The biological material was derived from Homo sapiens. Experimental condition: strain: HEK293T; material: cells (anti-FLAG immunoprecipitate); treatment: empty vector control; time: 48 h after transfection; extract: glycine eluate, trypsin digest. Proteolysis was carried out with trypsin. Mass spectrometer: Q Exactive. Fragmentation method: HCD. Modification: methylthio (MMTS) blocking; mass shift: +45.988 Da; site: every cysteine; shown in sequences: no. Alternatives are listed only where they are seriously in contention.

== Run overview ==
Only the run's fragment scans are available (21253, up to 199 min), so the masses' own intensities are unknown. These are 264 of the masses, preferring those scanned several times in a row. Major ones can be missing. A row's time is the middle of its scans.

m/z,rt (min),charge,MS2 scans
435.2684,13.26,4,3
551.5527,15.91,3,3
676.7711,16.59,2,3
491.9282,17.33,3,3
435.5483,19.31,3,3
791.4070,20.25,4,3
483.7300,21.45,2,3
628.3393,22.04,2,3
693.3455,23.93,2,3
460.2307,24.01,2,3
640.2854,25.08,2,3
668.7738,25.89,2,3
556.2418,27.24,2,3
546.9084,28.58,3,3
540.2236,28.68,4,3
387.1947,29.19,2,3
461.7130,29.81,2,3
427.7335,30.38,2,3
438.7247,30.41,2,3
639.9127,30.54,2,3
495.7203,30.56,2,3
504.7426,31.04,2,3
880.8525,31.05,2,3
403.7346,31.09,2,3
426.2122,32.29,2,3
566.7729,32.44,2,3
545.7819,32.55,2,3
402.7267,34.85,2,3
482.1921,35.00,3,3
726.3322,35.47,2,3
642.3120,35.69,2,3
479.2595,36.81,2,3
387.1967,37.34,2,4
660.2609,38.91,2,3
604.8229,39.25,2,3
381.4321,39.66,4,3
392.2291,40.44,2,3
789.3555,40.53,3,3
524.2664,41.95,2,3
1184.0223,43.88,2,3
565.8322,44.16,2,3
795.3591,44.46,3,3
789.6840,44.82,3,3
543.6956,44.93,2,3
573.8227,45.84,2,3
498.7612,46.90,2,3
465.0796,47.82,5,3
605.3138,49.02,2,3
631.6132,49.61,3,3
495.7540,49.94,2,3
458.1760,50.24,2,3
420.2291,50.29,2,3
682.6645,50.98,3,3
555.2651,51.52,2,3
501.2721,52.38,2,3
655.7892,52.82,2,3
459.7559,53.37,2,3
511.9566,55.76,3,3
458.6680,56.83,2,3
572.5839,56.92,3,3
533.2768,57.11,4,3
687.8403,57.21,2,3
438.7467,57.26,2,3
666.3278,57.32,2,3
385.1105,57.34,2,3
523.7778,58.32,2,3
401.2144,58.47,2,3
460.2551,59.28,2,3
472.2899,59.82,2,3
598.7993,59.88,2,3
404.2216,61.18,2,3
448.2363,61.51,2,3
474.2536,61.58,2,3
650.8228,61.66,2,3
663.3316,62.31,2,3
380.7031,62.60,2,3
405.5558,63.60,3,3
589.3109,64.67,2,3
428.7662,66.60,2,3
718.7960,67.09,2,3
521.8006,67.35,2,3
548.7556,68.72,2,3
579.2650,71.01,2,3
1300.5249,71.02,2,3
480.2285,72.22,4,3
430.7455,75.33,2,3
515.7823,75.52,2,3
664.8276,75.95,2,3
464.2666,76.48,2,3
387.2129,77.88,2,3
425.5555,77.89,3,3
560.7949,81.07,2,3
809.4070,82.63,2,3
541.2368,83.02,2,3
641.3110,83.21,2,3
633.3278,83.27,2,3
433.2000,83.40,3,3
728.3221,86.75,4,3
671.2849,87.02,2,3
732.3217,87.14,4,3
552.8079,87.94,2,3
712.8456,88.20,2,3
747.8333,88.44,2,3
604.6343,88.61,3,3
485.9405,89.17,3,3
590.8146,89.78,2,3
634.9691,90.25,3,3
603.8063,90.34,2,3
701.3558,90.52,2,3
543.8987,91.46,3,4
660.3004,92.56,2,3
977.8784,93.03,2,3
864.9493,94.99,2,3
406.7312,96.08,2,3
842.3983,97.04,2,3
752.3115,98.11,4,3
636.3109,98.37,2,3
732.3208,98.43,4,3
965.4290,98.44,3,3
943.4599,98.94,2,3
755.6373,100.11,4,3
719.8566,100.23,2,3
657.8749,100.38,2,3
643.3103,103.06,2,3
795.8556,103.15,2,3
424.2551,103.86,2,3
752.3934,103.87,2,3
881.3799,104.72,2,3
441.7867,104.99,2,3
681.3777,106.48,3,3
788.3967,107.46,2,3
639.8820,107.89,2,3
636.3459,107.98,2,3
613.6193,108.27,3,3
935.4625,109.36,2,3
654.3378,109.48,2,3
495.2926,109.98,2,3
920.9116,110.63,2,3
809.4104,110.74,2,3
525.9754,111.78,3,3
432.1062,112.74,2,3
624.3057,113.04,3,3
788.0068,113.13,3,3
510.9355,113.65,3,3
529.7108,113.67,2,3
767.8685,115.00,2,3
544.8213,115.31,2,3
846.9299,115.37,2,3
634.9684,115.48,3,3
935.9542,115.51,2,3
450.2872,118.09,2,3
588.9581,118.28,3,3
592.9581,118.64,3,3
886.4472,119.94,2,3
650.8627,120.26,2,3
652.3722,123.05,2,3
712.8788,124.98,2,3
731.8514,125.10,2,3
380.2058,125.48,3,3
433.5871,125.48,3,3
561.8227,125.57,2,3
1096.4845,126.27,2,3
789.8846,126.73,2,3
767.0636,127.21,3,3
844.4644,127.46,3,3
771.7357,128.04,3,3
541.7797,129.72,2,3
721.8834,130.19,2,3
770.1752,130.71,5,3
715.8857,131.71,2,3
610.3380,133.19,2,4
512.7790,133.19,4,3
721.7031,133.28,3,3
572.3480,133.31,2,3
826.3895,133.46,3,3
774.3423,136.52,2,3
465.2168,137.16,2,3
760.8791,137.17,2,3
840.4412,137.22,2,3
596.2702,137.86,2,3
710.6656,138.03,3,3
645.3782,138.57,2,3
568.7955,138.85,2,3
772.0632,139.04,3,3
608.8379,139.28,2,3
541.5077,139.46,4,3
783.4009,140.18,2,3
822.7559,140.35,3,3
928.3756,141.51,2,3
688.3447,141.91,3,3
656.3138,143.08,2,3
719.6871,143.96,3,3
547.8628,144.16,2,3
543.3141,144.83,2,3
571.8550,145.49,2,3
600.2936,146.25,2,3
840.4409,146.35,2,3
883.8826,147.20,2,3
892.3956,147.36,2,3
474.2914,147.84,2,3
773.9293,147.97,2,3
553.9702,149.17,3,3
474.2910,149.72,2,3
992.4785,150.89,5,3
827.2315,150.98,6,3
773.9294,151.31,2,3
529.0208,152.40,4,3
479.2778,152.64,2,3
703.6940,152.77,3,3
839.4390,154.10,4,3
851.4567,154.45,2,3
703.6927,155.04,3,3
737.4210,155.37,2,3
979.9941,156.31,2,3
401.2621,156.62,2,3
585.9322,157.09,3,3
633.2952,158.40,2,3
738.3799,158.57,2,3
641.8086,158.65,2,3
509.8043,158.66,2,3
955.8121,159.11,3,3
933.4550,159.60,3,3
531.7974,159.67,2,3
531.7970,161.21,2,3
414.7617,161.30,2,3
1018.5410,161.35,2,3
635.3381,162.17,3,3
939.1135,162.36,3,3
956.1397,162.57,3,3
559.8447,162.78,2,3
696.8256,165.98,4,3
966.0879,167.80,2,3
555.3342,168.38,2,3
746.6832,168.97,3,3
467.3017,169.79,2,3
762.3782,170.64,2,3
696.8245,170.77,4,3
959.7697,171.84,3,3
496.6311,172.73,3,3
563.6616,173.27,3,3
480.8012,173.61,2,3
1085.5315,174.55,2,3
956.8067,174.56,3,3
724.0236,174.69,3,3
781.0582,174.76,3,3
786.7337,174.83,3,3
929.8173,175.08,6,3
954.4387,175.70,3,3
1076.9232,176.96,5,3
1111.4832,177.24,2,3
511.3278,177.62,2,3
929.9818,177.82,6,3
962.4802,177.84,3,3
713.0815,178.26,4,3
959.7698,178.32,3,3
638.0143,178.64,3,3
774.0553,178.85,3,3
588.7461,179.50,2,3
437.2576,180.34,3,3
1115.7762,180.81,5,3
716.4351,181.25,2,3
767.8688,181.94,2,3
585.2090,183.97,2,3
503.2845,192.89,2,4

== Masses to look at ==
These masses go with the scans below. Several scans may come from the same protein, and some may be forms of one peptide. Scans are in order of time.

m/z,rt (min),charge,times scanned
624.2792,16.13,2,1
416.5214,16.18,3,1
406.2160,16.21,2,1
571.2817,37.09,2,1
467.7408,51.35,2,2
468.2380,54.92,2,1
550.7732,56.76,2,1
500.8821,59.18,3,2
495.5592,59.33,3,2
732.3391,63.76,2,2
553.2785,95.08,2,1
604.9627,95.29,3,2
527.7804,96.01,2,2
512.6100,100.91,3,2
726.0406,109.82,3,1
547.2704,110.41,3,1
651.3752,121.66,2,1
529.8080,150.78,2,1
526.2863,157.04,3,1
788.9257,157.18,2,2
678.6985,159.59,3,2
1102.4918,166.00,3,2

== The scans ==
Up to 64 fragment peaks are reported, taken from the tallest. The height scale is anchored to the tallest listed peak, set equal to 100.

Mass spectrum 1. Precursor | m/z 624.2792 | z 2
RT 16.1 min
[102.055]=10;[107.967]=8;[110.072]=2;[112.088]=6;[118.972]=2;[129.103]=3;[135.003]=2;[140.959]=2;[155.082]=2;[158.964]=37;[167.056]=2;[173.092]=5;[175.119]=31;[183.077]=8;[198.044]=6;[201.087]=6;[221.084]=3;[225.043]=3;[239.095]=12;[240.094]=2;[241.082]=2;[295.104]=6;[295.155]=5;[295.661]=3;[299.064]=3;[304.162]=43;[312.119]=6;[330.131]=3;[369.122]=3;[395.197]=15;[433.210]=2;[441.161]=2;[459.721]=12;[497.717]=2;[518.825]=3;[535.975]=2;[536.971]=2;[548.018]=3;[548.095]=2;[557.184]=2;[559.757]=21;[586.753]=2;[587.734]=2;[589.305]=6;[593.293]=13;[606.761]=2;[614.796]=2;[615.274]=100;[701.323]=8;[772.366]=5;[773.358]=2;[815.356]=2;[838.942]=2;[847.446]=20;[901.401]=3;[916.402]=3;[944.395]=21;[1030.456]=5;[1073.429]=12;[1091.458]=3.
Peptide call: EAEEAEREER
Match confidence: 99%
Also possible: none
From: DDRGK domain-containing protein 1 (DDRGK1, Q96HY6)
Assignments: 615.274 is precursor-H2O^2+ | 304.162 is y2 | 175.119 is y1 | 559.757 is y9^2+ | 944.395 is b8 | 395.197 is y6^2+ | 459.721 is y7^2+ | 1073.429 is b9 | 102.055 is a1 | 701.323 is y5-NH3 | 183.077 is b2-H2O | 312.119 is b3-H2O | 112.088 is imm. R-NH3 | 589.305 is y4 | 201.087 is b2 | 173.092 is a2 | 772.366 is y6-NH3 | 916.402 is a8 | 901.401 is y7-NH3 | 330.131 is b3 | 433.210 is y3 | 441.161 is b4-H2O | 815.356 is b7

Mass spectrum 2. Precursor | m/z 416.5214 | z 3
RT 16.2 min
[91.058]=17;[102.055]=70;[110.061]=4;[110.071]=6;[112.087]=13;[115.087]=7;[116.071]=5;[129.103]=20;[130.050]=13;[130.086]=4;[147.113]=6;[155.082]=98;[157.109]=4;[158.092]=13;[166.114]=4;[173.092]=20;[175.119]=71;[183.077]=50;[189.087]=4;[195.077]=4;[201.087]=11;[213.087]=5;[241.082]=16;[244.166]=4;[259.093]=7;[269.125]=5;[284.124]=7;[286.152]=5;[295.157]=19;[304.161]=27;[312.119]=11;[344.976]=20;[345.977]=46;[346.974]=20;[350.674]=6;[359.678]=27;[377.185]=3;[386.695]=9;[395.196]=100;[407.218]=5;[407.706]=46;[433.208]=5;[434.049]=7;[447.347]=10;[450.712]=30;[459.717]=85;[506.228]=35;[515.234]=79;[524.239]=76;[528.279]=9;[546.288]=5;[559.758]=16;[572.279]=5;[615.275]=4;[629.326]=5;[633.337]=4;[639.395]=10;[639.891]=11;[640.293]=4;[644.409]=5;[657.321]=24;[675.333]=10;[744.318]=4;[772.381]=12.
The same neutral mass as scan 1, in a different charge state and at about the same time. Recurring here: that scan's b2, y1, y2, y3, y6^2+, y7^2+ and y9^2+.
Peptide call: EAEEAEREER
Match confidence: 99%
Also possible: none
From: DDRGK domain-containing protein 1 (DDRGK1, Q96HY6)
Assignments: 395.196 is y6^2+ | 459.717 is y7^2+ | 515.234 is y8-H2O^2+ | 524.239 is y8^2+ | 175.119 is y1 | 102.055 is a1 | 183.077 is b2-H2O | 450.712 is y7-H2O^2+ | 359.678 is y5^2+ | 304.161 is y2 | 173.092 is a2 | 295.157 is y4^2+ | 241.082 is int EE-H2O | 559.758 is y9^2+ | 158.092 is y1-NH3 | 112.087 is imm. R-NH3 | 312.119 is b3-H2O | 201.087 is b2 | 259.093 is int EE | 350.674 is y5-H2O^2+ | 433.208 is y3 | 286.152 is y2-H2O | 572.279 is y4-NH3 | 157.109 is y1-H2O

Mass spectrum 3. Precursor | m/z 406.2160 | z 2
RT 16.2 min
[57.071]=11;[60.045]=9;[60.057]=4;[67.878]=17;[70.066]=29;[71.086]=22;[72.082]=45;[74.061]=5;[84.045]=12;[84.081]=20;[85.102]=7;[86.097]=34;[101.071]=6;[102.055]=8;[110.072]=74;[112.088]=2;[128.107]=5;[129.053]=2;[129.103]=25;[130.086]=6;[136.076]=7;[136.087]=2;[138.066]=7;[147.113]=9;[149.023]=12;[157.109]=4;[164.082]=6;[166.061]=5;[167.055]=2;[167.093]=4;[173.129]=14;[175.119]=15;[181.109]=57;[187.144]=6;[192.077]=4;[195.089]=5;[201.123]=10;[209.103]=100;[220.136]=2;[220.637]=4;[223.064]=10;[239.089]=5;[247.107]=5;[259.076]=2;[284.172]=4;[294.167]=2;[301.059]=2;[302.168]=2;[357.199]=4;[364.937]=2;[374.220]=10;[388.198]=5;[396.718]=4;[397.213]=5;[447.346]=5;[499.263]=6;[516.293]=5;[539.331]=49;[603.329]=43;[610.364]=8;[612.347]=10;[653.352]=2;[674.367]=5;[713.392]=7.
Peptide call: HAPAM[+15.9949]LR
Match confidence: 80%
Also possible: none
From: Protein PRRC2A (PRRC2A, P48634), if the peptide is right
Assignments: 209.103 is b2 | 110.072 is imm. H | 181.109 is a2 | 539.331 is y5-CH4SO | 603.329 is y5 | 86.097 is imm. L/I | 70.066 is imm. P | 175.119 is y1 | 374.220 is precursor-CH4SO^2+ | 610.364 is y6-CH4SO | 674.367 is y6 | 397.213 is precursor-H2O^2+ | 157.109 is y1-H2O | 112.088 is imm. R-NH3 | 302.168 is y5^2+

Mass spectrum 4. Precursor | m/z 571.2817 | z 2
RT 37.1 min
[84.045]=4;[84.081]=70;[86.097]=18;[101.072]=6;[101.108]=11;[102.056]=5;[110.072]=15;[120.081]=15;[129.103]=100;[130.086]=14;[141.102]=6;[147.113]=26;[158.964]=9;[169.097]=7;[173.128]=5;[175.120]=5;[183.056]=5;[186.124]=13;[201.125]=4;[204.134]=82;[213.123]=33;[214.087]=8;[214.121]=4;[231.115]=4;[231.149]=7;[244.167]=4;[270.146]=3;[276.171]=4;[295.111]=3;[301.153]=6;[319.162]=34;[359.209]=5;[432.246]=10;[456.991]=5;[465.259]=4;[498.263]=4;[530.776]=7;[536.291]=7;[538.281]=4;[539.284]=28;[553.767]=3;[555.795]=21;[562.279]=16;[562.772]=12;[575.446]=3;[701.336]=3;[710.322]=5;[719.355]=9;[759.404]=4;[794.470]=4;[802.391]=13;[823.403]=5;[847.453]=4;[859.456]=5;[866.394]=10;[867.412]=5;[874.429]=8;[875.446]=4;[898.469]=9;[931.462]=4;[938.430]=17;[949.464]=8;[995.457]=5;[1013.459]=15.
Peptide call: KFM[+15.9949]GTELN[+0.9840]GK
Match confidence: 99%
Also possible: none
From: D-3-phosphoglycerate dehydrogenase (PHGDH, O43175)
Assignments: 129.103 is y1-H2O | 204.134 is y2 | 84.081 is imm. K-NH3 | 319.162 is y3 | 539.284 is precursor-CH4SO^2+ | 147.113 is y1 | 86.097 is imm. L/I | 938.430 is b8 | 562.279 is precursor-H2O^2+ | 1013.459 is y9 | 120.081 is imm. F | 130.086 is y1-NH3 | 802.391 is y8-CH4SO | 186.124 is y2-H2O | 562.772 is precursor-NH3^2+ | 101.108 is a1 | 432.246 is y4 | 866.394 is y8 | 719.355 is y7 | 949.464 is y9-CH4SO | 874.429 is b8-CH4SO | 301.153 is y3-H2O | 710.322 is b6 | 102.056 is imm. E | 823.403 is b7 | 359.209 is b3-CH4SO | 995.457 is b9 | 276.171 is b2 | 84.045 is imm. E-H2O | 759.404 is b7-CH4SO

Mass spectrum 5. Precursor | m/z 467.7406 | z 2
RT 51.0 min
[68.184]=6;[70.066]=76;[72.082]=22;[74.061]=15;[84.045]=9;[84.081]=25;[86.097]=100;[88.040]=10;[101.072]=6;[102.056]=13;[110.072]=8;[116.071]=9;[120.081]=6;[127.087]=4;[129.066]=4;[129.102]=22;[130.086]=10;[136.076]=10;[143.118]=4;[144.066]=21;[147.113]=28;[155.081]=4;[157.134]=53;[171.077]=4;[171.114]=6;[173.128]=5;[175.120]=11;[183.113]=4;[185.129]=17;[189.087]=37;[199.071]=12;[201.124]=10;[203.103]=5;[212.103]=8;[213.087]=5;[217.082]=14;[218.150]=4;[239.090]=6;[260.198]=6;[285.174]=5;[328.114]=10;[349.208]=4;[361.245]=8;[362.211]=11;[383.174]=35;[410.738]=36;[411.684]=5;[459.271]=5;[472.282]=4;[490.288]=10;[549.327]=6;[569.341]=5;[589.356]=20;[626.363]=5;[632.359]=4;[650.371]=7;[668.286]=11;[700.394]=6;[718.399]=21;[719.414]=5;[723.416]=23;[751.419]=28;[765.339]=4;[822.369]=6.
Peptide call: DTEVETLK
Match confidence: 99%
Also possible: none
From: Protein zwilch homolog (ZWILCH, Q9H900)
Assignments: 86.097 is imm. L/I | 189.087 is a2 | 147.113 is y1 | 84.081 is imm. K-NH3 | 72.082 is imm. V | 129.102 is y1-H2O | 718.399 is y6 | 589.356 is y5 | 74.061 is imm. T | 217.082 is b2 | 102.056 is imm. E | 199.071 is b2-H2O | 490.288 is y4 | 130.086 is y1-NH3 | 88.040 is a1 | 328.114 is b3-H2O | 84.045 is imm. E-H2O | 361.245 is y3 | 260.198 is y2 | 700.394 is y6-H2O | 472.282 is y4-H2O

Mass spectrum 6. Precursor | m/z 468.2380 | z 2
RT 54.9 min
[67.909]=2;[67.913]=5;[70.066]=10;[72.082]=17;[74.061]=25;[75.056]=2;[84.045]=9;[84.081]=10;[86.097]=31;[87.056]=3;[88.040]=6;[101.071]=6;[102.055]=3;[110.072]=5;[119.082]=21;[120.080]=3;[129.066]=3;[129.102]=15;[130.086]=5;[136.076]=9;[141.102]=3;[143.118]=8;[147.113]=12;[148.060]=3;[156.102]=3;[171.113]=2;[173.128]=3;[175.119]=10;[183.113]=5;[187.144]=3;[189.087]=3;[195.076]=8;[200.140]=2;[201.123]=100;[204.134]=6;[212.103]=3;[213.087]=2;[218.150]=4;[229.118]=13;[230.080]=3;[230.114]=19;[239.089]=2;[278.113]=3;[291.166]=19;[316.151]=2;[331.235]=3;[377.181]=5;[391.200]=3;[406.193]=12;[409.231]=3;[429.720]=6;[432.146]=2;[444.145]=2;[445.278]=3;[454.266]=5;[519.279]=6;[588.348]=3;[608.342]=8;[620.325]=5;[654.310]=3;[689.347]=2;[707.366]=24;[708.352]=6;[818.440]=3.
Peptide call: DISTLN[+0.9840]SGK
Match confidence: 99%
Also possible: none
From: Dolichyl-diphosphooligosaccharide--protein glycosyltransferase subunit 1 (RPN1, P04843)
Assignments: 201.123 is a2 | 86.097 is imm. L/I | 74.061 is imm. T | 291.166 is y3 | 129.102 is y1-H2O | 229.118 is b2 | 147.113 is y1 | 406.193 is y4 | 84.081 is imm. K-NH3 | 519.279 is y5 | 204.134 is y2 | 88.040 is a1 | 620.325 is y6 | 130.086 is y1-NH3 | 189.087 is int ST | 689.347 is y7-H2O | 316.151 is b3

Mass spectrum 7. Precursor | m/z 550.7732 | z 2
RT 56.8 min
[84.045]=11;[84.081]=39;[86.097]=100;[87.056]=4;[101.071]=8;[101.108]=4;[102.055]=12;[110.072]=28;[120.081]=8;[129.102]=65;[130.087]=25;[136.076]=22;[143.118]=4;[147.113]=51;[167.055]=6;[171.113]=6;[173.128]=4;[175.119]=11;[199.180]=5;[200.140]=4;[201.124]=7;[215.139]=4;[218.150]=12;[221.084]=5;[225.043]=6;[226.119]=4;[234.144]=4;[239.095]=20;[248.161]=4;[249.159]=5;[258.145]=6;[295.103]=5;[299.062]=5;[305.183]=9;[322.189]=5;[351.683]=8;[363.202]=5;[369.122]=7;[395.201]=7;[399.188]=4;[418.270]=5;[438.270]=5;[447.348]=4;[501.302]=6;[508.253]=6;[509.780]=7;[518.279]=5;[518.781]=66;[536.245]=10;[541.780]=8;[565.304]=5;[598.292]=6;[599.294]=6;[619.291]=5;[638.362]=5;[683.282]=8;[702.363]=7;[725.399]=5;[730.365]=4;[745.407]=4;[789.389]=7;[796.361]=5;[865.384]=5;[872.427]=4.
Peptide call: [-17.0265]-QSLSHM[+15.9949]LSAK
Match confidence: 99%
Also possible: none
From: Coatomer subunit beta (COPB1, P53618)
Assignments: 86.097 is imm. L/I | 129.102 is y1-H2O | 147.113 is y1 | 84.081 is imm. K-NH3 | 110.072 is imm. H | 130.087 is y1-NH3 | 218.150 is y2 | 84.045 is a1 | 536.245 is b5 | 305.183 is y3 | 683.282 is b6 | 101.071 is imm. Q | 351.683 is y6^2+ | 201.124 is y2-NH3 | 702.363 is y6 | 395.201 is y7^2+ | 789.389 is y7 | 501.302 is y5-CH4SO | 508.253 is a5 | 638.362 is y6-CH4SO | 865.384 is b8-H2O | 796.361 is b7 | 565.304 is y5 | 418.270 is y4 | 725.399 is y7-CH4SO | 363.202 is y7-CH4SO^2+ | 101.108 is imm. K | 200.140 is y2-H2O | 399.188 is b4

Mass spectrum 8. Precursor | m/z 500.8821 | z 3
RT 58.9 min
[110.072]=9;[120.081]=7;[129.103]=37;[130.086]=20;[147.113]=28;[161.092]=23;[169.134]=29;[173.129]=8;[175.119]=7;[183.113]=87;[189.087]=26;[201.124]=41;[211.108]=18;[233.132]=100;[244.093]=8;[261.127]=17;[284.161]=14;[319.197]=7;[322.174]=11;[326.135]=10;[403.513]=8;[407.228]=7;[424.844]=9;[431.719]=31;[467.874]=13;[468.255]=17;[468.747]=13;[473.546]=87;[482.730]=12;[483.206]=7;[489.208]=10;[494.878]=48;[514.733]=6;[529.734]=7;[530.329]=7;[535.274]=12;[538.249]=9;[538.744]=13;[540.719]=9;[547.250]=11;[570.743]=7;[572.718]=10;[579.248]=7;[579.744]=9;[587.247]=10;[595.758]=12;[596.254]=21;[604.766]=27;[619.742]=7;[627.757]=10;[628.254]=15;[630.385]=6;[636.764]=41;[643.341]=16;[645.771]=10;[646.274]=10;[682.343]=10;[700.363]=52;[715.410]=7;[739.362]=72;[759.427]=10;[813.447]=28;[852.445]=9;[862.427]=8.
Peptide call: EVDEQM[+15.9949]LNVQNK with a calcium ion in place of two protons (+37.947 Da); the site is not settled
Match confidence: 40%
Also possible: none
From: Tubulin beta-4B chain (TUBB4B, P68371) (or a close relative), if the peptide is right
Assignments: 494.878 is precursor-H2O^3+ | 636.764 is y10^2+ | 201.124 is a2 | 129.103 is y1-H2O | 147.113 is y1 | 604.766 is y10-CH4SO^2+ | 130.086 is y1-NH3 | 211.108 is b2-H2O | 628.254 is y10-NH3^2+ | 547.250 is y9-CH4SO^2+ | 326.135 is b3-H2O | 627.757 is y10-H2O^2+ | 424.844 is y10^3+ | 715.410 is y6 | 579.248 is y9^2+

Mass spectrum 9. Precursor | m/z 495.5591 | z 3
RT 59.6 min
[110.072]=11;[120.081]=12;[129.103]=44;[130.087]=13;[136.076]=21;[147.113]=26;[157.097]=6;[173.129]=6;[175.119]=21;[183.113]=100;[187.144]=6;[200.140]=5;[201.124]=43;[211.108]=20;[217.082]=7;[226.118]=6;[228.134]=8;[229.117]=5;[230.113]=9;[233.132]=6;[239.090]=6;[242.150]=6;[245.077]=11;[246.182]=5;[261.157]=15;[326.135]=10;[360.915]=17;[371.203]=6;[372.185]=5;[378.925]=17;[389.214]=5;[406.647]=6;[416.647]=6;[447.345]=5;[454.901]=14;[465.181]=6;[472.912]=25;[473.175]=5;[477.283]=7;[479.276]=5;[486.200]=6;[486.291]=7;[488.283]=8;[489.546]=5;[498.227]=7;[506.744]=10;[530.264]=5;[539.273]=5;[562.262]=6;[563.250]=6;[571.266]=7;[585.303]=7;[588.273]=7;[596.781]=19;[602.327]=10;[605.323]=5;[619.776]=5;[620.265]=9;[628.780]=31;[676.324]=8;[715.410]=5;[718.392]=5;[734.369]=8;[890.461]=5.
Peptide call: EVDEQM[+15.9949]LNVQNK plus a sodium ion in place of a proton (+21.982 Da), site not determined
Match confidence: 90%
Also possible: none
From: Tubulin beta-4B chain (TUBB4B, P68371) (or a close relative)
Assignments: 129.103 is y1-H2O | 201.124 is a2 | 628.780 is y10^2+ | 147.113 is y1 | 211.108 is b2-H2O | 596.781 is y10-CH4SO^2+ | 261.157 is y2 | 130.087 is y1-NH3 | 326.135 is b3-H2O | 602.327 is y5 | 620.265 is y10-NH3^2+ | 488.283 is y4 | 571.266 is y9^2+ | 585.303 is y5-NH3 | 562.262 is y9-H2O^2+ | 371.203 is y3-H2O | 372.185 is y3-NH3 | 539.273 is y9-CH4SO^2+ | 389.214 is y3 | 619.776 is y10-H2O^2+ | 229.117 is b2 | 715.410 is y6

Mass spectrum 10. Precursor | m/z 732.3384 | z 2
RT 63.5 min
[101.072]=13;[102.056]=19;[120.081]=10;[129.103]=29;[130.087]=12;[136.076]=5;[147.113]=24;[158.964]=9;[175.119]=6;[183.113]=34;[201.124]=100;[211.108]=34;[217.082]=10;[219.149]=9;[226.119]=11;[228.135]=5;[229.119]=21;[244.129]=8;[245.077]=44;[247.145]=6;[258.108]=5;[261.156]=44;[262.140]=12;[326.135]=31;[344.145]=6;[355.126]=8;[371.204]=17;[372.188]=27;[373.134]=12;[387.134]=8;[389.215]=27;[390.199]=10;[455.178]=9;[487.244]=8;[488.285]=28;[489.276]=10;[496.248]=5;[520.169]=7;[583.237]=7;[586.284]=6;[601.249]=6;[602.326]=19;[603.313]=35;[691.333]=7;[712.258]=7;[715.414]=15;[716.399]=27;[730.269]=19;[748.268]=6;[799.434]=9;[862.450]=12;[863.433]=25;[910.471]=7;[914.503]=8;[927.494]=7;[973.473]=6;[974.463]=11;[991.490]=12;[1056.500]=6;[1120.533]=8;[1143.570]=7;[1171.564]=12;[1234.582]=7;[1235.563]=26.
Compared with scan 9, the neutral mass is about 20.99 Da lighter. The peaks in common include scan 9's b2, y1, y2, y3 and y4.
Peptide call: EVDEQM[+15.9949]LN[+0.9840]VQNK
Match confidence: 90%
Also possible: none
From: Tubulin beta-4B chain (TUBB4B, P68371) (or a close relative)
Assignments: 201.124 is a2 | 245.077 is int DE | 261.156 is y2 | 603.313 is y5 | 211.108 is b2-H2O | 326.135 is b3-H2O | 129.103 is y1-H2O | 488.285 is y4 | 389.215 is y3 | 716.399 is y6 | 372.188 is y3-NH3 | 1235.563 is y10 | 863.433 is y7 | 147.113 is y1 | 229.119 is b2 | 730.269 is b6-H2O | 102.056 is a1 | 371.204 is y3-H2O | 101.072 is imm. Q | 991.490 is y8 | 373.134 is int DEQ | 1171.564 is y10-CH4SO | 130.087 is y1-NH3 | 974.463 is y8-NH3 | 217.082 is int DE-CO | 799.434 is y7-CH4SO | 455.178 is b4-H2O | 244.129 is y2-NH3 | 355.126 is int DEQ-H2O | 1120.533 is y9 | 583.237 is b5-H2O | 520.169 is int DEQM[+15.9949] | 927.494 is y8-CH4SO | 344.145 is b3 | 586.284 is y5-NH3 | 601.249 is b5 | 258.108 is int EQ | 228.135 is int VQ | 496.248 is y8^2+

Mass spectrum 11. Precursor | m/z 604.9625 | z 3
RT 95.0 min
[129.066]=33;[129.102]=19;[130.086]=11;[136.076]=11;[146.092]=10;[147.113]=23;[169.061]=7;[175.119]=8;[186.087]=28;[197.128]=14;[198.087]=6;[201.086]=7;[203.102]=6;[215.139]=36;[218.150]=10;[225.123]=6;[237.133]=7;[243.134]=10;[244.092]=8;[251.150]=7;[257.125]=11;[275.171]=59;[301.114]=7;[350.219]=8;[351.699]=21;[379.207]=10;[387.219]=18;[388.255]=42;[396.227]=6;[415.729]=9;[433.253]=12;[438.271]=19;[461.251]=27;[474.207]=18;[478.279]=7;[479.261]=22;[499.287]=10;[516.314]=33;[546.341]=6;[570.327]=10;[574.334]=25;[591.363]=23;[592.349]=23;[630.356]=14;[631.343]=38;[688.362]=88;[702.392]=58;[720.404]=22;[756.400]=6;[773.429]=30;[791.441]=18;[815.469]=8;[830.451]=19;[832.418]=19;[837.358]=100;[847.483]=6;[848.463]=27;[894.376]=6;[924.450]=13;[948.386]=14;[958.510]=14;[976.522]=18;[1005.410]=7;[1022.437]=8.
Peptide call: EIVHIQAGQCGN[+0.9840]QIGAK
Match confidence: 45%
Also possible: EIVHLQAGQCGN[+0.9840]QIGAK - 45%
Mass alone cannot separate the I and L versions.
From: Tubulin beta-4B chain (TUBB4B, P68371) (or a close relative)
Assignments, taking the likeliest candidate: 837.358 is y8 | 688.362 is y7 | 275.171 is y3 | 702.392 is b6-H2O | 388.255 is y4 | 631.343 is y6 | 215.139 is a2 | 129.066 is int AG | 516.314 is y5 | 773.429 is b7-H2O | 186.087 is int GQ | 461.251 is b4-H2O | 848.463 is b8 | 574.334 is b5-H2O | 147.113 is y1 | 592.349 is b5 | 720.404 is b6 | 479.261 is b4 | 351.699 is b6-H2O^2+ | 830.451 is b8-H2O | 129.102 is y1-H2O | 387.219 is b7-H2O^2+ | 791.441 is b7 | 976.522 is b9 | 948.386 is y9-NH3 | 958.510 is b9-H2O | 257.125 is int QAG | 130.086 is y1-NH3 | 218.150 is y2 | 499.287 is y5-NH3 | 243.134 is b2 | 379.207 is int HIQ | 415.729 is b8-H2O^2+ | 1022.437 is y10 | 350.219 is int IVH | 244.092 is int N[+0.9840]Q | 301.114 is int GN[+0.9840]Q | 478.279 is int VHIQ | 1005.410 is y10-NH3 | 251.150 is int HI | 237.133 is int VH | 396.227 is b7^2+ | 225.123 is b2-H2O

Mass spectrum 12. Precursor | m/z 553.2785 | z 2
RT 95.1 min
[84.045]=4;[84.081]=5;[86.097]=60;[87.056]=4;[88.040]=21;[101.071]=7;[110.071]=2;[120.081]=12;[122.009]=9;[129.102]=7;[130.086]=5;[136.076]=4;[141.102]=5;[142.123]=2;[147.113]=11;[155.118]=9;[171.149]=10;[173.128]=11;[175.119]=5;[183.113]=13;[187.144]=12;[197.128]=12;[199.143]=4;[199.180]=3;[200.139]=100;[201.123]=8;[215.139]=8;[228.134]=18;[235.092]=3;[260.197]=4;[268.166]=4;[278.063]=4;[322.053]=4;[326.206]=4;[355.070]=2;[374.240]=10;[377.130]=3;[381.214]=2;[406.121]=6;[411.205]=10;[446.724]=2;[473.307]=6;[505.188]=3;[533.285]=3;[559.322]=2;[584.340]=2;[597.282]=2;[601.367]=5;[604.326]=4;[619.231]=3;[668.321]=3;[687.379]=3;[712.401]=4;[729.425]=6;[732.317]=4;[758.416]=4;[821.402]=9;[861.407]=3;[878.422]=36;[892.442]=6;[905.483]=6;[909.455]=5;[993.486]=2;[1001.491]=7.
Peptide call: NICQQVNIK
Match confidence: 99%
Also possible: none
From: Eukaryotic translation initiation factor 3 subunit A (EIF3A, Q14152)
Assignments: 200.139 is a2 | 86.097 is imm. L/I | 878.422 is y7 | 228.134 is b2 | 147.113 is y1 | 374.240 is y3 | 129.102 is y1-H2O | 101.071 is imm. Q | 473.307 is y4 | 406.121 is int CQQ | 729.425 is y6 | 130.086 is y1-NH3 | 84.081 is imm. K-NH3 | 601.367 is y5 | 87.056 is a1 | 84.045 is imm. Q-NH3 | 732.317 is b6 | 278.063 is int CQ | 260.197 is y2 | 712.401 is y6-NH3 | 377.130 is b3 | 505.188 is b4 | 584.340 is y5-NH3
Probably co-isolated: LTAPEDVFSK (2+), giving 215.139 is b2 | 381.214 is y3 | 821.402 is y7 | 892.442 is y8 | 993.486 is y9

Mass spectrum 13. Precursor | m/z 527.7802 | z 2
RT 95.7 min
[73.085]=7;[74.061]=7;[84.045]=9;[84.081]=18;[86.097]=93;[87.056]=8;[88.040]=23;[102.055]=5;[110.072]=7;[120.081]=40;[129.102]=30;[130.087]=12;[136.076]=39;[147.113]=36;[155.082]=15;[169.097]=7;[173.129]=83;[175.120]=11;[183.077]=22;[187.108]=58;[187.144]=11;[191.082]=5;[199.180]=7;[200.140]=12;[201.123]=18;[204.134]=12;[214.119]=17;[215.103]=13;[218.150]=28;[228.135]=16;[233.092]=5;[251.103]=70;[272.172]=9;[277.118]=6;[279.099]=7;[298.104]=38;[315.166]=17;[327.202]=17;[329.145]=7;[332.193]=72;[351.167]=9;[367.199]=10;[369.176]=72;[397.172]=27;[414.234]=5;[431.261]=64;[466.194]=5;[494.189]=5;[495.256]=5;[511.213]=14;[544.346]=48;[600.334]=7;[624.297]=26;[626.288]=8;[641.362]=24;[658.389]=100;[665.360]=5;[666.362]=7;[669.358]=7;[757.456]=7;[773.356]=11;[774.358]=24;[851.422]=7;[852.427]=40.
Peptide call: [-17.0265]-QADVNLVNAK
Match confidence: 99%
Also possible: none
From: D-3-phosphoglycerate dehydrogenase (PHGDH, O43175)
Assignments: 658.389 is y6 | 86.097 is imm. L/I | 369.176 is a4 | 332.193 is y3 | 431.261 is y4 | 187.108 is int DV-CO | 544.346 is y5 | 298.104 is b3 | 147.113 is y1 | 129.102 is y1-H2O | 218.150 is y2 | 397.172 is b4 | 624.297 is b6 | 641.362 is y6-NH3 | 88.040 is imm. D | 183.077 is b2 | 84.081 is imm. K-NH3 | 201.123 is y2-NH3 | 315.166 is y3-NH3 | 327.202 is int VNL | 214.119 is int VN | 228.135 is int NL | 155.082 is a2 | 511.213 is b5 | 215.103 is int DV | 200.140 is y2-H2O | 130.087 is y1-NH3 | 84.045 is a1 | 87.056 is imm. N | 329.145 is int DVN | 757.456 is y7 | 414.234 is y4-NH3 | 494.189 is b5-NH3

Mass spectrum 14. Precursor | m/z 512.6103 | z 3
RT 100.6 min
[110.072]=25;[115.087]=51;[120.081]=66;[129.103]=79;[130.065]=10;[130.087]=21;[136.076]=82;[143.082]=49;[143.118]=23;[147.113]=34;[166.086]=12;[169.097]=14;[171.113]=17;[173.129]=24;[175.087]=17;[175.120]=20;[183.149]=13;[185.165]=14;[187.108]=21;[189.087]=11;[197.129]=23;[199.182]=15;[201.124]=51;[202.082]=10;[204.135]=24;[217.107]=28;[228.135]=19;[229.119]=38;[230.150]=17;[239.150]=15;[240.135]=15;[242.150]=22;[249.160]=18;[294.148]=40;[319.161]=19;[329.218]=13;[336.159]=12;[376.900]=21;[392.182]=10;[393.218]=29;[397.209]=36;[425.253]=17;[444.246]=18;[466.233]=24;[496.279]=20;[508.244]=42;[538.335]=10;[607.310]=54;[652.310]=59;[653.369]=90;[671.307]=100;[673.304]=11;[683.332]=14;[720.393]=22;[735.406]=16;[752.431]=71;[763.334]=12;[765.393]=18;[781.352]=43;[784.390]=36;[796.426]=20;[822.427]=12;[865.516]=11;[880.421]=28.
Peptide call: KQPALDVLYDVM[+15.9949]K
Match confidence: 99%
Also possible: none
From: Eukaryotic translation initiation factor 3 subunit A (EIF3A, Q14152)
Assignments: 671.307 is y5 | 653.369 is b6 | 136.076 is imm. Y | 129.103 is y1-H2O | 752.431 is b7 | 607.310 is y5-CH4SO | 508.244 is y4 | 294.148 is y2 | 784.390 is y6 | 397.209 is int PALD | 147.113 is y1 | 393.218 is y3 | 720.393 is y6-CH4SO | 130.087 is y1-NH3 | 496.279 is int PALDV | 444.246 is y4-CH4SO | 230.150 is y2-CH4SO | 425.253 is b4 | 735.406 is b7-NH3 | 240.135 is b2-NH3 | 239.150 is b2-H2O | 169.097 is b3-NH3^2+ | 329.218 is y3-CH4SO | 336.159 is y5^2+ | 865.516 is b8 | 392.182 is int LYD | 538.335 is b5
Probably co-isolated: AAVEWFDGK (2+), giving 143.082 is b2 | 204.135 is y2 | 242.150 is b3 | 319.161 is y3 | 466.233 is y4 | 652.310 is y5 | 781.352 is y6 | 880.421 is y7

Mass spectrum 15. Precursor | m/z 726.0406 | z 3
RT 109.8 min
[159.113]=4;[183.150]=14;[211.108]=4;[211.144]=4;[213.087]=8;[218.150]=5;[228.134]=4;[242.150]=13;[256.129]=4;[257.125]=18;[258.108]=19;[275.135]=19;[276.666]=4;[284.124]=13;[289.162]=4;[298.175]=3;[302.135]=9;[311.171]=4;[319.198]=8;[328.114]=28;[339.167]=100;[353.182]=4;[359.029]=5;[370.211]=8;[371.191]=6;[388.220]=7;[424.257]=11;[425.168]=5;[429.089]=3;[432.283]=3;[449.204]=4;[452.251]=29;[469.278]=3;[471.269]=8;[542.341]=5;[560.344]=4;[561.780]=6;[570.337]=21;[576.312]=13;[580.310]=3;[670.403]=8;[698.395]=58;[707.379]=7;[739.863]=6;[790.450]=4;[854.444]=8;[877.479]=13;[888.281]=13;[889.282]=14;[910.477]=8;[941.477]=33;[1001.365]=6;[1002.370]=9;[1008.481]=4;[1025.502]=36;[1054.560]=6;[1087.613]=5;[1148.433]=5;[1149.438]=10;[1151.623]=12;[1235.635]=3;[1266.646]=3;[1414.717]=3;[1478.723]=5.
Peptide call: RNVTVQPDDPISFM[+15.9949]QLTAK
Match confidence: 99%
Also possible: none
From: Coatomer subunit beta (COPB1, P53618)
Assignments: 698.395 is b6 | 1025.502 is b9 | 941.477 is y8 | 328.114 is int PDD | 570.337 is b5 | 877.479 is y8-CH4SO | 576.312 is y10^2+ | 1151.623 is y10 | 854.444 is y7 | 910.477 is b8 | 319.198 is y3 | 471.269 is b4 | 670.403 is a6 | 707.379 is y6 | 561.780 is b10^2+ | 739.863 is y13^2+ | 1054.560 is y9 | 542.341 is a5 | 425.168 is int PDDP | 218.150 is y2 | 1478.723 is y13 | 1087.613 is y10-CH4SO | 1008.481 is b9-NH3 | 276.666 is b5-H2O^2+ | 560.344 is y5 | 790.450 is y7-CH4SO | 1266.646 is y11 | 432.283 is y4 | 1414.717 is y13-CH4SO | 298.175 is int PIS | 1235.635 is b11

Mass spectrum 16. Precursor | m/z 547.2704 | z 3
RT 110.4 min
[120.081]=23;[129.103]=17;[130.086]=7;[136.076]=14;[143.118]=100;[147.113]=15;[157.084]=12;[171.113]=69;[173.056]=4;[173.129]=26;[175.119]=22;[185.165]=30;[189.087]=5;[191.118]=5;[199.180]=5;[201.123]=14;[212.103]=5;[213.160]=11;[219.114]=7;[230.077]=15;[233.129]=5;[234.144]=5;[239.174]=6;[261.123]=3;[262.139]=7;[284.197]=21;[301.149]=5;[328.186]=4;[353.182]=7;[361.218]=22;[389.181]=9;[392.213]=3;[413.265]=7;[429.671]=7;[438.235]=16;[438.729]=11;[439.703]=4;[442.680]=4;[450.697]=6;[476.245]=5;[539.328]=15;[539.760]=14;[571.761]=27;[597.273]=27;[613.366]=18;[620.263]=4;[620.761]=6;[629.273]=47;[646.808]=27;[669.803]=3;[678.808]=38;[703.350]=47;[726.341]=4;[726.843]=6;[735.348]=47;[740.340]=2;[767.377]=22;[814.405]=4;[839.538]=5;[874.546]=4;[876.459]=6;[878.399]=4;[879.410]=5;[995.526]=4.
Peptide call: AVLVDLEPGTM[+15.9949]DSVR, carrying a sodium ion in place of a proton (+21.982 Da) at an undetermined site
Match confidence: 80%
Also possible: AVLVDLEP[+15.9949]GTMDSVR with a sodium ion in place of a proton (+21.982 Da) (unlocalised) - 10%
The fragments leave the site open.
From: Tubulin beta-4B chain (TUBB4B, P68371) (or a close relative)
Assignments, taking the likeliest candidate: 143.118 is a2 | 171.113 is b2 | 629.273 is y11^2+ | 703.350 is y13-CH4SO^2+ | 735.348 is y13^2+ | 678.808 is y12^2+ | 185.165 is int VL-CO | 597.273 is y11-CH4SO^2+ | 571.761 is y10^2+ | 646.808 is y12-CH4SO^2+ | 175.119 is y1 | 361.218 is y3 | 284.197 is b3 | 539.760 is y10-CH4SO^2+ | 213.160 is int VL | 620.761 is y11-NH3^2+ | 726.843 is y13-NH3^2+ | 476.245 is y4 | 620.263 is y11-H2O^2+ | 328.186 is int LVD | 814.405 is y8-CH4SO | 878.399 is y8 | 439.703 is y8^2+ | 726.341 is y13-H2O^2+ | 669.803 is y12-H2O^2+

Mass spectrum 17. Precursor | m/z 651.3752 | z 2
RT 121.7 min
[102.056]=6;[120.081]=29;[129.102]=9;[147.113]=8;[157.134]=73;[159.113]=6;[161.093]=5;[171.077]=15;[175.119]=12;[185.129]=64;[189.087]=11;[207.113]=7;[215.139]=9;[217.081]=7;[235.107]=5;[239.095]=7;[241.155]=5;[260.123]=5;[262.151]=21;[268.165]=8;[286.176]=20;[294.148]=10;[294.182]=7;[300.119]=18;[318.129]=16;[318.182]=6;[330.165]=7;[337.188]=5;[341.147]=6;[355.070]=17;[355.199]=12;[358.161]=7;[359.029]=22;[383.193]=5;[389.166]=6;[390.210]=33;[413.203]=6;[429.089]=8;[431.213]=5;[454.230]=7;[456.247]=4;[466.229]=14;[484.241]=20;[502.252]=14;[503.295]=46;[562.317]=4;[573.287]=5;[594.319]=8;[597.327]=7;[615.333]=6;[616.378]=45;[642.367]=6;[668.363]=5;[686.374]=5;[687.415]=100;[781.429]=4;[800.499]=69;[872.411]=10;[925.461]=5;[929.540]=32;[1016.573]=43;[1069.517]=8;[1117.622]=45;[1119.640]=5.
Peptide call: ALTSEIALLQSR
Match confidence: 99%
Also possible: none
From: Dolichyl-diphosphooligosaccharide--protein glycosyltransferase subunit 1 (RPN1, P04843)
Assignments: 687.415 is y6 | 157.134 is a2 | 800.499 is y7 | 185.129 is b2 | 503.295 is y4 | 616.378 is y5 | 1117.622 is y10 | 1016.573 is y9 | 390.210 is y3 | 929.540 is y8 | 262.151 is y2 | 286.176 is b3 | 484.241 is b5-H2O | 300.119 is int TSE-H2O | 318.129 is int TSE | 171.077 is int TS-H2O | 502.252 is b5 | 175.119 is y1 | 355.199 is b4-H2O | 189.087 is int TS | 215.139 is int LT | 268.165 is b3-H2O | 217.081 is int SE | 330.165 is int SEI | 597.327 is b6-H2O | 615.333 is b6 | 642.367 is precursor-H2O^2+ | 102.056 is imm. E | 686.374 is b7 | 668.363 is b7-H2O | 161.093 is int TS-CO | 431.213 is int LTSE

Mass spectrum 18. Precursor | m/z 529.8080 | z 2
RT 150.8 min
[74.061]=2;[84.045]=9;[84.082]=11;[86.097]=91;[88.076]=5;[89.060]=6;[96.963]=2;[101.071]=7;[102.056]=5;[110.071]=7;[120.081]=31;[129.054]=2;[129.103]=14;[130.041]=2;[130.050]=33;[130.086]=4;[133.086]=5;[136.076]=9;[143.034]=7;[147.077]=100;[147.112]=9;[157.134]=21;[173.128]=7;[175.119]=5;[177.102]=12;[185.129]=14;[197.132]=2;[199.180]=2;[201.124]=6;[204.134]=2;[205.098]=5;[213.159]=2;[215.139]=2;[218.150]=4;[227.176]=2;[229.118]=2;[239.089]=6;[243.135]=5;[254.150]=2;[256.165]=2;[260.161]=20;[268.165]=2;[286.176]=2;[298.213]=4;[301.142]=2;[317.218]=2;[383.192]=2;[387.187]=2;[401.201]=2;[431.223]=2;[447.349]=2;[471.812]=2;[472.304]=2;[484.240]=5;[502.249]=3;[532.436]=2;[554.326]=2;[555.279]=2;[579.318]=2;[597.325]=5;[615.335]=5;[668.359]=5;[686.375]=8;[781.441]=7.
Relative to scan 17, this peptide measures about 243.13 Da lighter. Recurring here: that scan's b2, b3, b5, b6 and b7. Moved by the same mass: scan 17's y3 to 147.077 (y1 here), y4 to 260.161 (y2 here).
Peptide call: ALTSEIALLQ
Match confidence: 99%
Also possible: none
From: Dolichyl-diphosphooligosaccharide--protein glycosyltransferase subunit 1 (RPN1, P04843)
Assignments: 147.077 is y1 | 86.097 is imm. L/I | 130.050 is y1-NH3 | 157.134 is a2 | 260.161 is y2 | 185.129 is b2 | 84.045 is imm. E-H2O | 686.375 is b7 | 781.441 is b8-H2O | 101.071 is imm. Q | 668.359 is b7-H2O | 615.335 is b6 | 484.240 is b5-H2O | 597.325 is b6-H2O | 243.135 is y2-NH3 | 102.056 is imm. E | 298.213 is int IAL | 502.249 is b5 | 215.139 is int LT | 286.176 is b3 | 74.061 is imm. T | 401.201 is int SEIA | 199.180 is int LL-CO | 268.165 is b3-H2O | 227.176 is int LL

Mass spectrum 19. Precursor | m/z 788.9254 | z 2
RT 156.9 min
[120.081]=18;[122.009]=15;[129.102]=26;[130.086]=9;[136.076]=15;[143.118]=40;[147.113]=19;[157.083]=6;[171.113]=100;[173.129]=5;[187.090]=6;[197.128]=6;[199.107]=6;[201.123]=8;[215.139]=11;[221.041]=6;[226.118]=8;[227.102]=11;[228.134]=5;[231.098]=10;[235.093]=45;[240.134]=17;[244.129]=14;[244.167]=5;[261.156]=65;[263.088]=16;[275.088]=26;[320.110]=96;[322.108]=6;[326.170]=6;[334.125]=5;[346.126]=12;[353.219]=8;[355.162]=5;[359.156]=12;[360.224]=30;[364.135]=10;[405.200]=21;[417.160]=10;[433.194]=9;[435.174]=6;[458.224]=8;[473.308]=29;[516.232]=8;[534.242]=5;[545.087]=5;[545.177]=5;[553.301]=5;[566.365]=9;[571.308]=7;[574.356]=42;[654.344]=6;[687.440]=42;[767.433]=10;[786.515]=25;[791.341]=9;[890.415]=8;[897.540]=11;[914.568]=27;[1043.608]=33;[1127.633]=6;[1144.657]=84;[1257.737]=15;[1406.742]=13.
Peptide call: VACITEQVLTLVNK
Match confidence: 99%
Also possible: none
From: Dolichyl-diphosphooligosaccharide--protein glycosyltransferase subunit 1 (RPN1, P04843)
Assignments: 171.113 is b2 | 320.110 is b3 | 1144.657 is y10 | 261.156 is y2 | 235.093 is int CI-CO | 574.356 is y5 | 687.440 is y6 | 143.118 is a2 | 1043.608 is y9 | 360.224 is y3 | 473.308 is y4 | 914.568 is y8 | 129.102 is y1-H2O | 786.515 is y7 | 405.200 is a4 | 147.113 is y1 | 263.088 is int CI | 1257.737 is y11 | 244.129 is y2-NH3 | 1406.742 is y12 | 346.126 is int CIT-H2O | 359.156 is int TEQ | 897.540 is y8-NH3 | 215.139 is int IT | 364.135 is int CIT | 231.098 is int TE | 791.341 is b7 | 130.086 is y1-NH3 | 433.194 is b4 | 458.224 is int TEQV | 516.232 is b5-H2O | 890.415 is b8 | 435.174 is int ACIT | 1127.633 is y10-NH3 | 197.128 is int IT-H2O | 221.041 is int AC | 228.134 is int QV | 334.125 is int ACI | 534.242 is b5

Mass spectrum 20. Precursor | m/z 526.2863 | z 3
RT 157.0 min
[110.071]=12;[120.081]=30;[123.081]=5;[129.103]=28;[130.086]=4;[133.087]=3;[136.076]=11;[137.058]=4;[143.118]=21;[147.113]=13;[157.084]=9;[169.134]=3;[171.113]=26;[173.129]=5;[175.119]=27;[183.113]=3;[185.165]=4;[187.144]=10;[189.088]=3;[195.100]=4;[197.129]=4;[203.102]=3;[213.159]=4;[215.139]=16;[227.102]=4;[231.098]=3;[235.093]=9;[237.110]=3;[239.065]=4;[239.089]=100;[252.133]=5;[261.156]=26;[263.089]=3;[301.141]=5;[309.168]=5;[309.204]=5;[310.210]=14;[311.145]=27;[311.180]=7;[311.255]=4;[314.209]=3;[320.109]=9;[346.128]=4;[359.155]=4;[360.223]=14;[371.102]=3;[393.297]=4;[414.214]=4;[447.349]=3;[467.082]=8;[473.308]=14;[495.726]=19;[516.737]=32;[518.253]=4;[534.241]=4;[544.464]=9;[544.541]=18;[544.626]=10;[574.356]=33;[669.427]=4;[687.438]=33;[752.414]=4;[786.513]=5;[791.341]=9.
The same neutral mass as scan 19, in a different charge state and at about the same time. Shared peaks include scan 19's b7, y1, y2, y3, y4, y5, y6 and y7.
Peptide call: VACITEQVLTLVNK
Match confidence: 99%
Also possible: none
From: Dolichyl-diphosphooligosaccharide--protein glycosyltransferase subunit 1 (RPN1, P04843)
Assignments: 574.356 is y5 | 687.438 is y6 | 129.103 is y1-H2O | 171.113 is b2 | 261.156 is y2 | 143.118 is a2 | 473.308 is y4 | 360.223 is y3 | 147.113 is y1 | 320.109 is b3 | 791.341 is b7 | 786.513 is y7 | 359.155 is int TEQ | 534.241 is b5 | 130.086 is y1-NH3 | 669.427 is y6-H2O | 314.209 is int VLT

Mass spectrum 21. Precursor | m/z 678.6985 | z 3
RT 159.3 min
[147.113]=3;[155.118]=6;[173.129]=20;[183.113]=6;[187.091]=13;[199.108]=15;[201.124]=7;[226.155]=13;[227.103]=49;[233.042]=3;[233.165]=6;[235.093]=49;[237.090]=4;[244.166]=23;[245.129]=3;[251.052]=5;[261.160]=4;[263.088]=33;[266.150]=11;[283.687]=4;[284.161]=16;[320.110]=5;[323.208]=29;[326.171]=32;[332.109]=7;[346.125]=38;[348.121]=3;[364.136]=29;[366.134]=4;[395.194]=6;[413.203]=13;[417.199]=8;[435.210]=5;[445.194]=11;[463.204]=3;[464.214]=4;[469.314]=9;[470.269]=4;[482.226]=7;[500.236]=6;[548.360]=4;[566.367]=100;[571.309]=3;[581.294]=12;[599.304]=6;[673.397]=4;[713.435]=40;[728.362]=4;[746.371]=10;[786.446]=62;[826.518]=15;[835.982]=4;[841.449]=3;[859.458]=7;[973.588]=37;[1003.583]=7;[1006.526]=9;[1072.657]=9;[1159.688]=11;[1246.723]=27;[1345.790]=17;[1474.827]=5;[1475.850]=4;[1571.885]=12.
Peptide call: ICTVPEVSSVFIFPPKPK
Match confidence: 99%
Also possible: none
Assignments: 566.367 is y5 | 786.446 is y14^2+ | 235.093 is a2 | 227.103 is int PE | 713.435 is y6 | 346.125 is b3-H2O | 973.588 is y8 | 263.088 is b2 | 326.171 is int VPE | 323.208 is int PPK | 364.136 is b3 | 1246.723 is y11 | 244.166 is y2 | 173.129 is int TV-CO | 1345.790 is y12 | 199.108 is int PE-CO | 826.518 is y7 | 226.155 is y2-H2O | 413.203 is int PEVS | 1571.885 is y14 | 1159.688 is y10 | 445.194 is b4-H2O | 469.314 is y4 | 1072.657 is y9 | 201.124 is int TV | 500.236 is int PEVSS | 233.165 is int FI-CO | 599.304 is int PEVSSV | 183.113 is int TV-H2O | 435.210 is a4 | 1474.827 is y13 | 251.052 is int CT | 283.687 is y5^2+ | 673.397 is y12^2+ | 835.982 is y15^2+ | 261.160 is int FI | 233.042 is int CT-H2O | 245.129 is int FP | 463.204 is b4 | 147.113 is y1

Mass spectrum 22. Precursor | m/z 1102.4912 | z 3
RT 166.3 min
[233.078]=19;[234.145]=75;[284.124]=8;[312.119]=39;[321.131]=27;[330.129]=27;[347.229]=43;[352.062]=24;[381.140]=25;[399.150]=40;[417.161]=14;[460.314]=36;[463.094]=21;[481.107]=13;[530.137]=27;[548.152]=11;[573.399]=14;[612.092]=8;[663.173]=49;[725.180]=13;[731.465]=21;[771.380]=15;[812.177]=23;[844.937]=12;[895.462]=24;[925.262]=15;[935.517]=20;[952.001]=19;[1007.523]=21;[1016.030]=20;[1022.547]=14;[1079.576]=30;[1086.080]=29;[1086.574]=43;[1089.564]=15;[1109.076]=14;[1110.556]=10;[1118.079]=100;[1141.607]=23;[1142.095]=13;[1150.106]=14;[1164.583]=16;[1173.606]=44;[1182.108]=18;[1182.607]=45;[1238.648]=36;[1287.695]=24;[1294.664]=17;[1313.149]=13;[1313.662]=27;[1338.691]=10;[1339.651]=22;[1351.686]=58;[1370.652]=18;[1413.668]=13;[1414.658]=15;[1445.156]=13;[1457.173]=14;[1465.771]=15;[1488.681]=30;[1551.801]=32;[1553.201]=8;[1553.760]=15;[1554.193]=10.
Peptide call: EAESCDCLQGFQLTHSLGGGTGSGM[+15.9949]GTLLISK
Match confidence: 65%
Also possible: EAESCDCLQGFQLTHSLGGGTGSGM[+15.9949]GTLLLSK - 30%
Mass alone cannot separate the I and L versions.
From: Tubulin beta-4B chain (TUBB4B, P68371) (or a close relative)
Assignments, taking the likeliest candidate: 1118.079 is y23^2+ | 234.145 is y2 | 1351.686 is y15 | 663.173 is b6-H2O | 1182.607 is y24^2+ iso1 | 1173.606 is y24-NH3^2+ | 1086.574 is y23-CH4SO^2+ iso1 | 347.229 is y3 | 399.150 is b4-H2O | 312.119 is b3-H2O | 1238.648 is y25^2+ | 460.314 is y4 | 1551.801 is y17 | 1488.681 is y29^2+ | 1079.576 is y11 | 1086.080 is y23-CH4SO^2+ | 330.129 is b3 | 1313.662 is y26^2+ iso1 | 895.462 is y19^2+ | 1287.695 is y15-CH4SO | 352.062 is int SCD | 812.177 is b7-H2O | 731.465 is y7 | 1007.523 is y21-NH3^2+ | 1016.030 is y21^2+ | 935.517 is y9 | 952.001 is y20^2+ | 1370.652 is y27^2+ | 1182.108 is y24^2+ | 1294.664 is y14 | 925.262 is b8-H2O | 1089.564 is y22^2+ | 1022.547 is y10 | 573.399 is y5 | 1109.076 is y23-H2O^2+ | 1150.106 is y24-CH4SO^2+ | 417.161 is b4 | 1313.149 is y26^2+ | 1445.156 is y28^2+ | 481.107 is int ESCD | 844.937 is y18^2+ | 548.152 is b5-H2O | 1553.201 is y30^2+

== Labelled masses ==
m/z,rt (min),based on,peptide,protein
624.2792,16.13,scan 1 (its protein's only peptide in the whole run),EAEEAEREER,DDRGK1 (rests on one peptide)
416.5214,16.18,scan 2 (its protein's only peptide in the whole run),EAEEAEREER,DDRGK1 (rests on one peptide)
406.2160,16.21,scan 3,HAPAM[+15.9949]LR (uncertain),"PRRC2A, if the peptide is right"
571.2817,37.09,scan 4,KFM[+15.9949]GTELN[+0.9840]GK,PHGDH
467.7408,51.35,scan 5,DTEVETLK,ZWILCH
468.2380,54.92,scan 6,DISTLN[+0.9840]SGK,RPN1
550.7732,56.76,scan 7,[-17.0265]-QSLSHM[+15.9949]LSAK,COPB1
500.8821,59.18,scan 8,EVDEQM[+15.9949]LNVQNK with a calcium ion in place of two protons (+37.947 Da); the site is not settled (only a guess),"TUBB4B (or a close relative), if the peptide is right"
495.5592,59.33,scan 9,"EVDEQM[+15.9949]LNVQNK plus a sodium ion in place of a proton (+21.982 Da), site not determined",TUBB4B (or a close relative)
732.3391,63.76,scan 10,EVDEQM[+15.9949]LN[+0.9840]VQNK,TUBB4B (or a close relative)
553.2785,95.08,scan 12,NICQQVNIK,EIF3A
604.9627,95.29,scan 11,EIVHIQAGQCGN[+0.9840]QIGAK (I or L uncertain),TUBB4B (or a close relative)
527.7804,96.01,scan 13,[-17.0265]-QADVNLVNAK,PHGDH
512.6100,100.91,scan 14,KQPALDVLYDVM[+15.9949]K,EIF3A
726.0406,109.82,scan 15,RNVTVQPDDPISFM[+15.9949]QLTAK,COPB1
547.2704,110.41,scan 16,AVLVDLEPGTM[+15.9949]DSVR with a sodium ion in place of a proton (+21.982 Da); the site is not settled (site uncertain),TUBB4B (or a close relative)
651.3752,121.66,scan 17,ALTSEIALLQSR,RPN1
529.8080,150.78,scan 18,ALTSEIALLQ,RPN1
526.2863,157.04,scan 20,VACITEQVLTLVNK,RPN1
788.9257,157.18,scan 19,VACITEQVLTLVNK,RPN1
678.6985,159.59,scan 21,ICTVPEVSSVFIFPPKPK,-
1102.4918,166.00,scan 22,EAESCDCLQGFQLTHSLGGGTGSGM[+15.9949]GTLLISK (I or L uncertain),TUBB4B (or a close relative)

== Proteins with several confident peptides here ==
- Scans 4 and 13: 2 peptides of D-3-phosphoglycerate dehydrogenase (PHGDH, O43175). These scans cover residues 137-146 and 385-394 of its 533 residues.
- Scans 6, 17, 18, 19 and 20: 4 peptides of Dolichyl-diphosphooligosaccharide--protein glycosyltransferase subunit 1 (RPN1, P04843). These scans cover residues 475-488, 508-516 and 525-536 of its 607 residues.
- Scans 7 and 15: 2 peptides of Coatomer subunit beta (COPB1, P53618). These scans cover residues 637-646 and 661-679 of its 953 residues.
- Scans 9, 10, 11, 16 and 22: 4 peptides of Tubulin beta-4B chain (TUBB4B, P68371). These scans cover residues 3-19, 63-77, 123-154 and 325-336 of its 445 residues. Each could also come from a close relative. Scan 8 may belong here too.
- Scans 12 and 14: 2 peptides of Eukaryotic translation initiation factor 3 subunit A (EIF3A, Q14152). These scans cover residues 24-36 and 76-84 of its 1382 residues.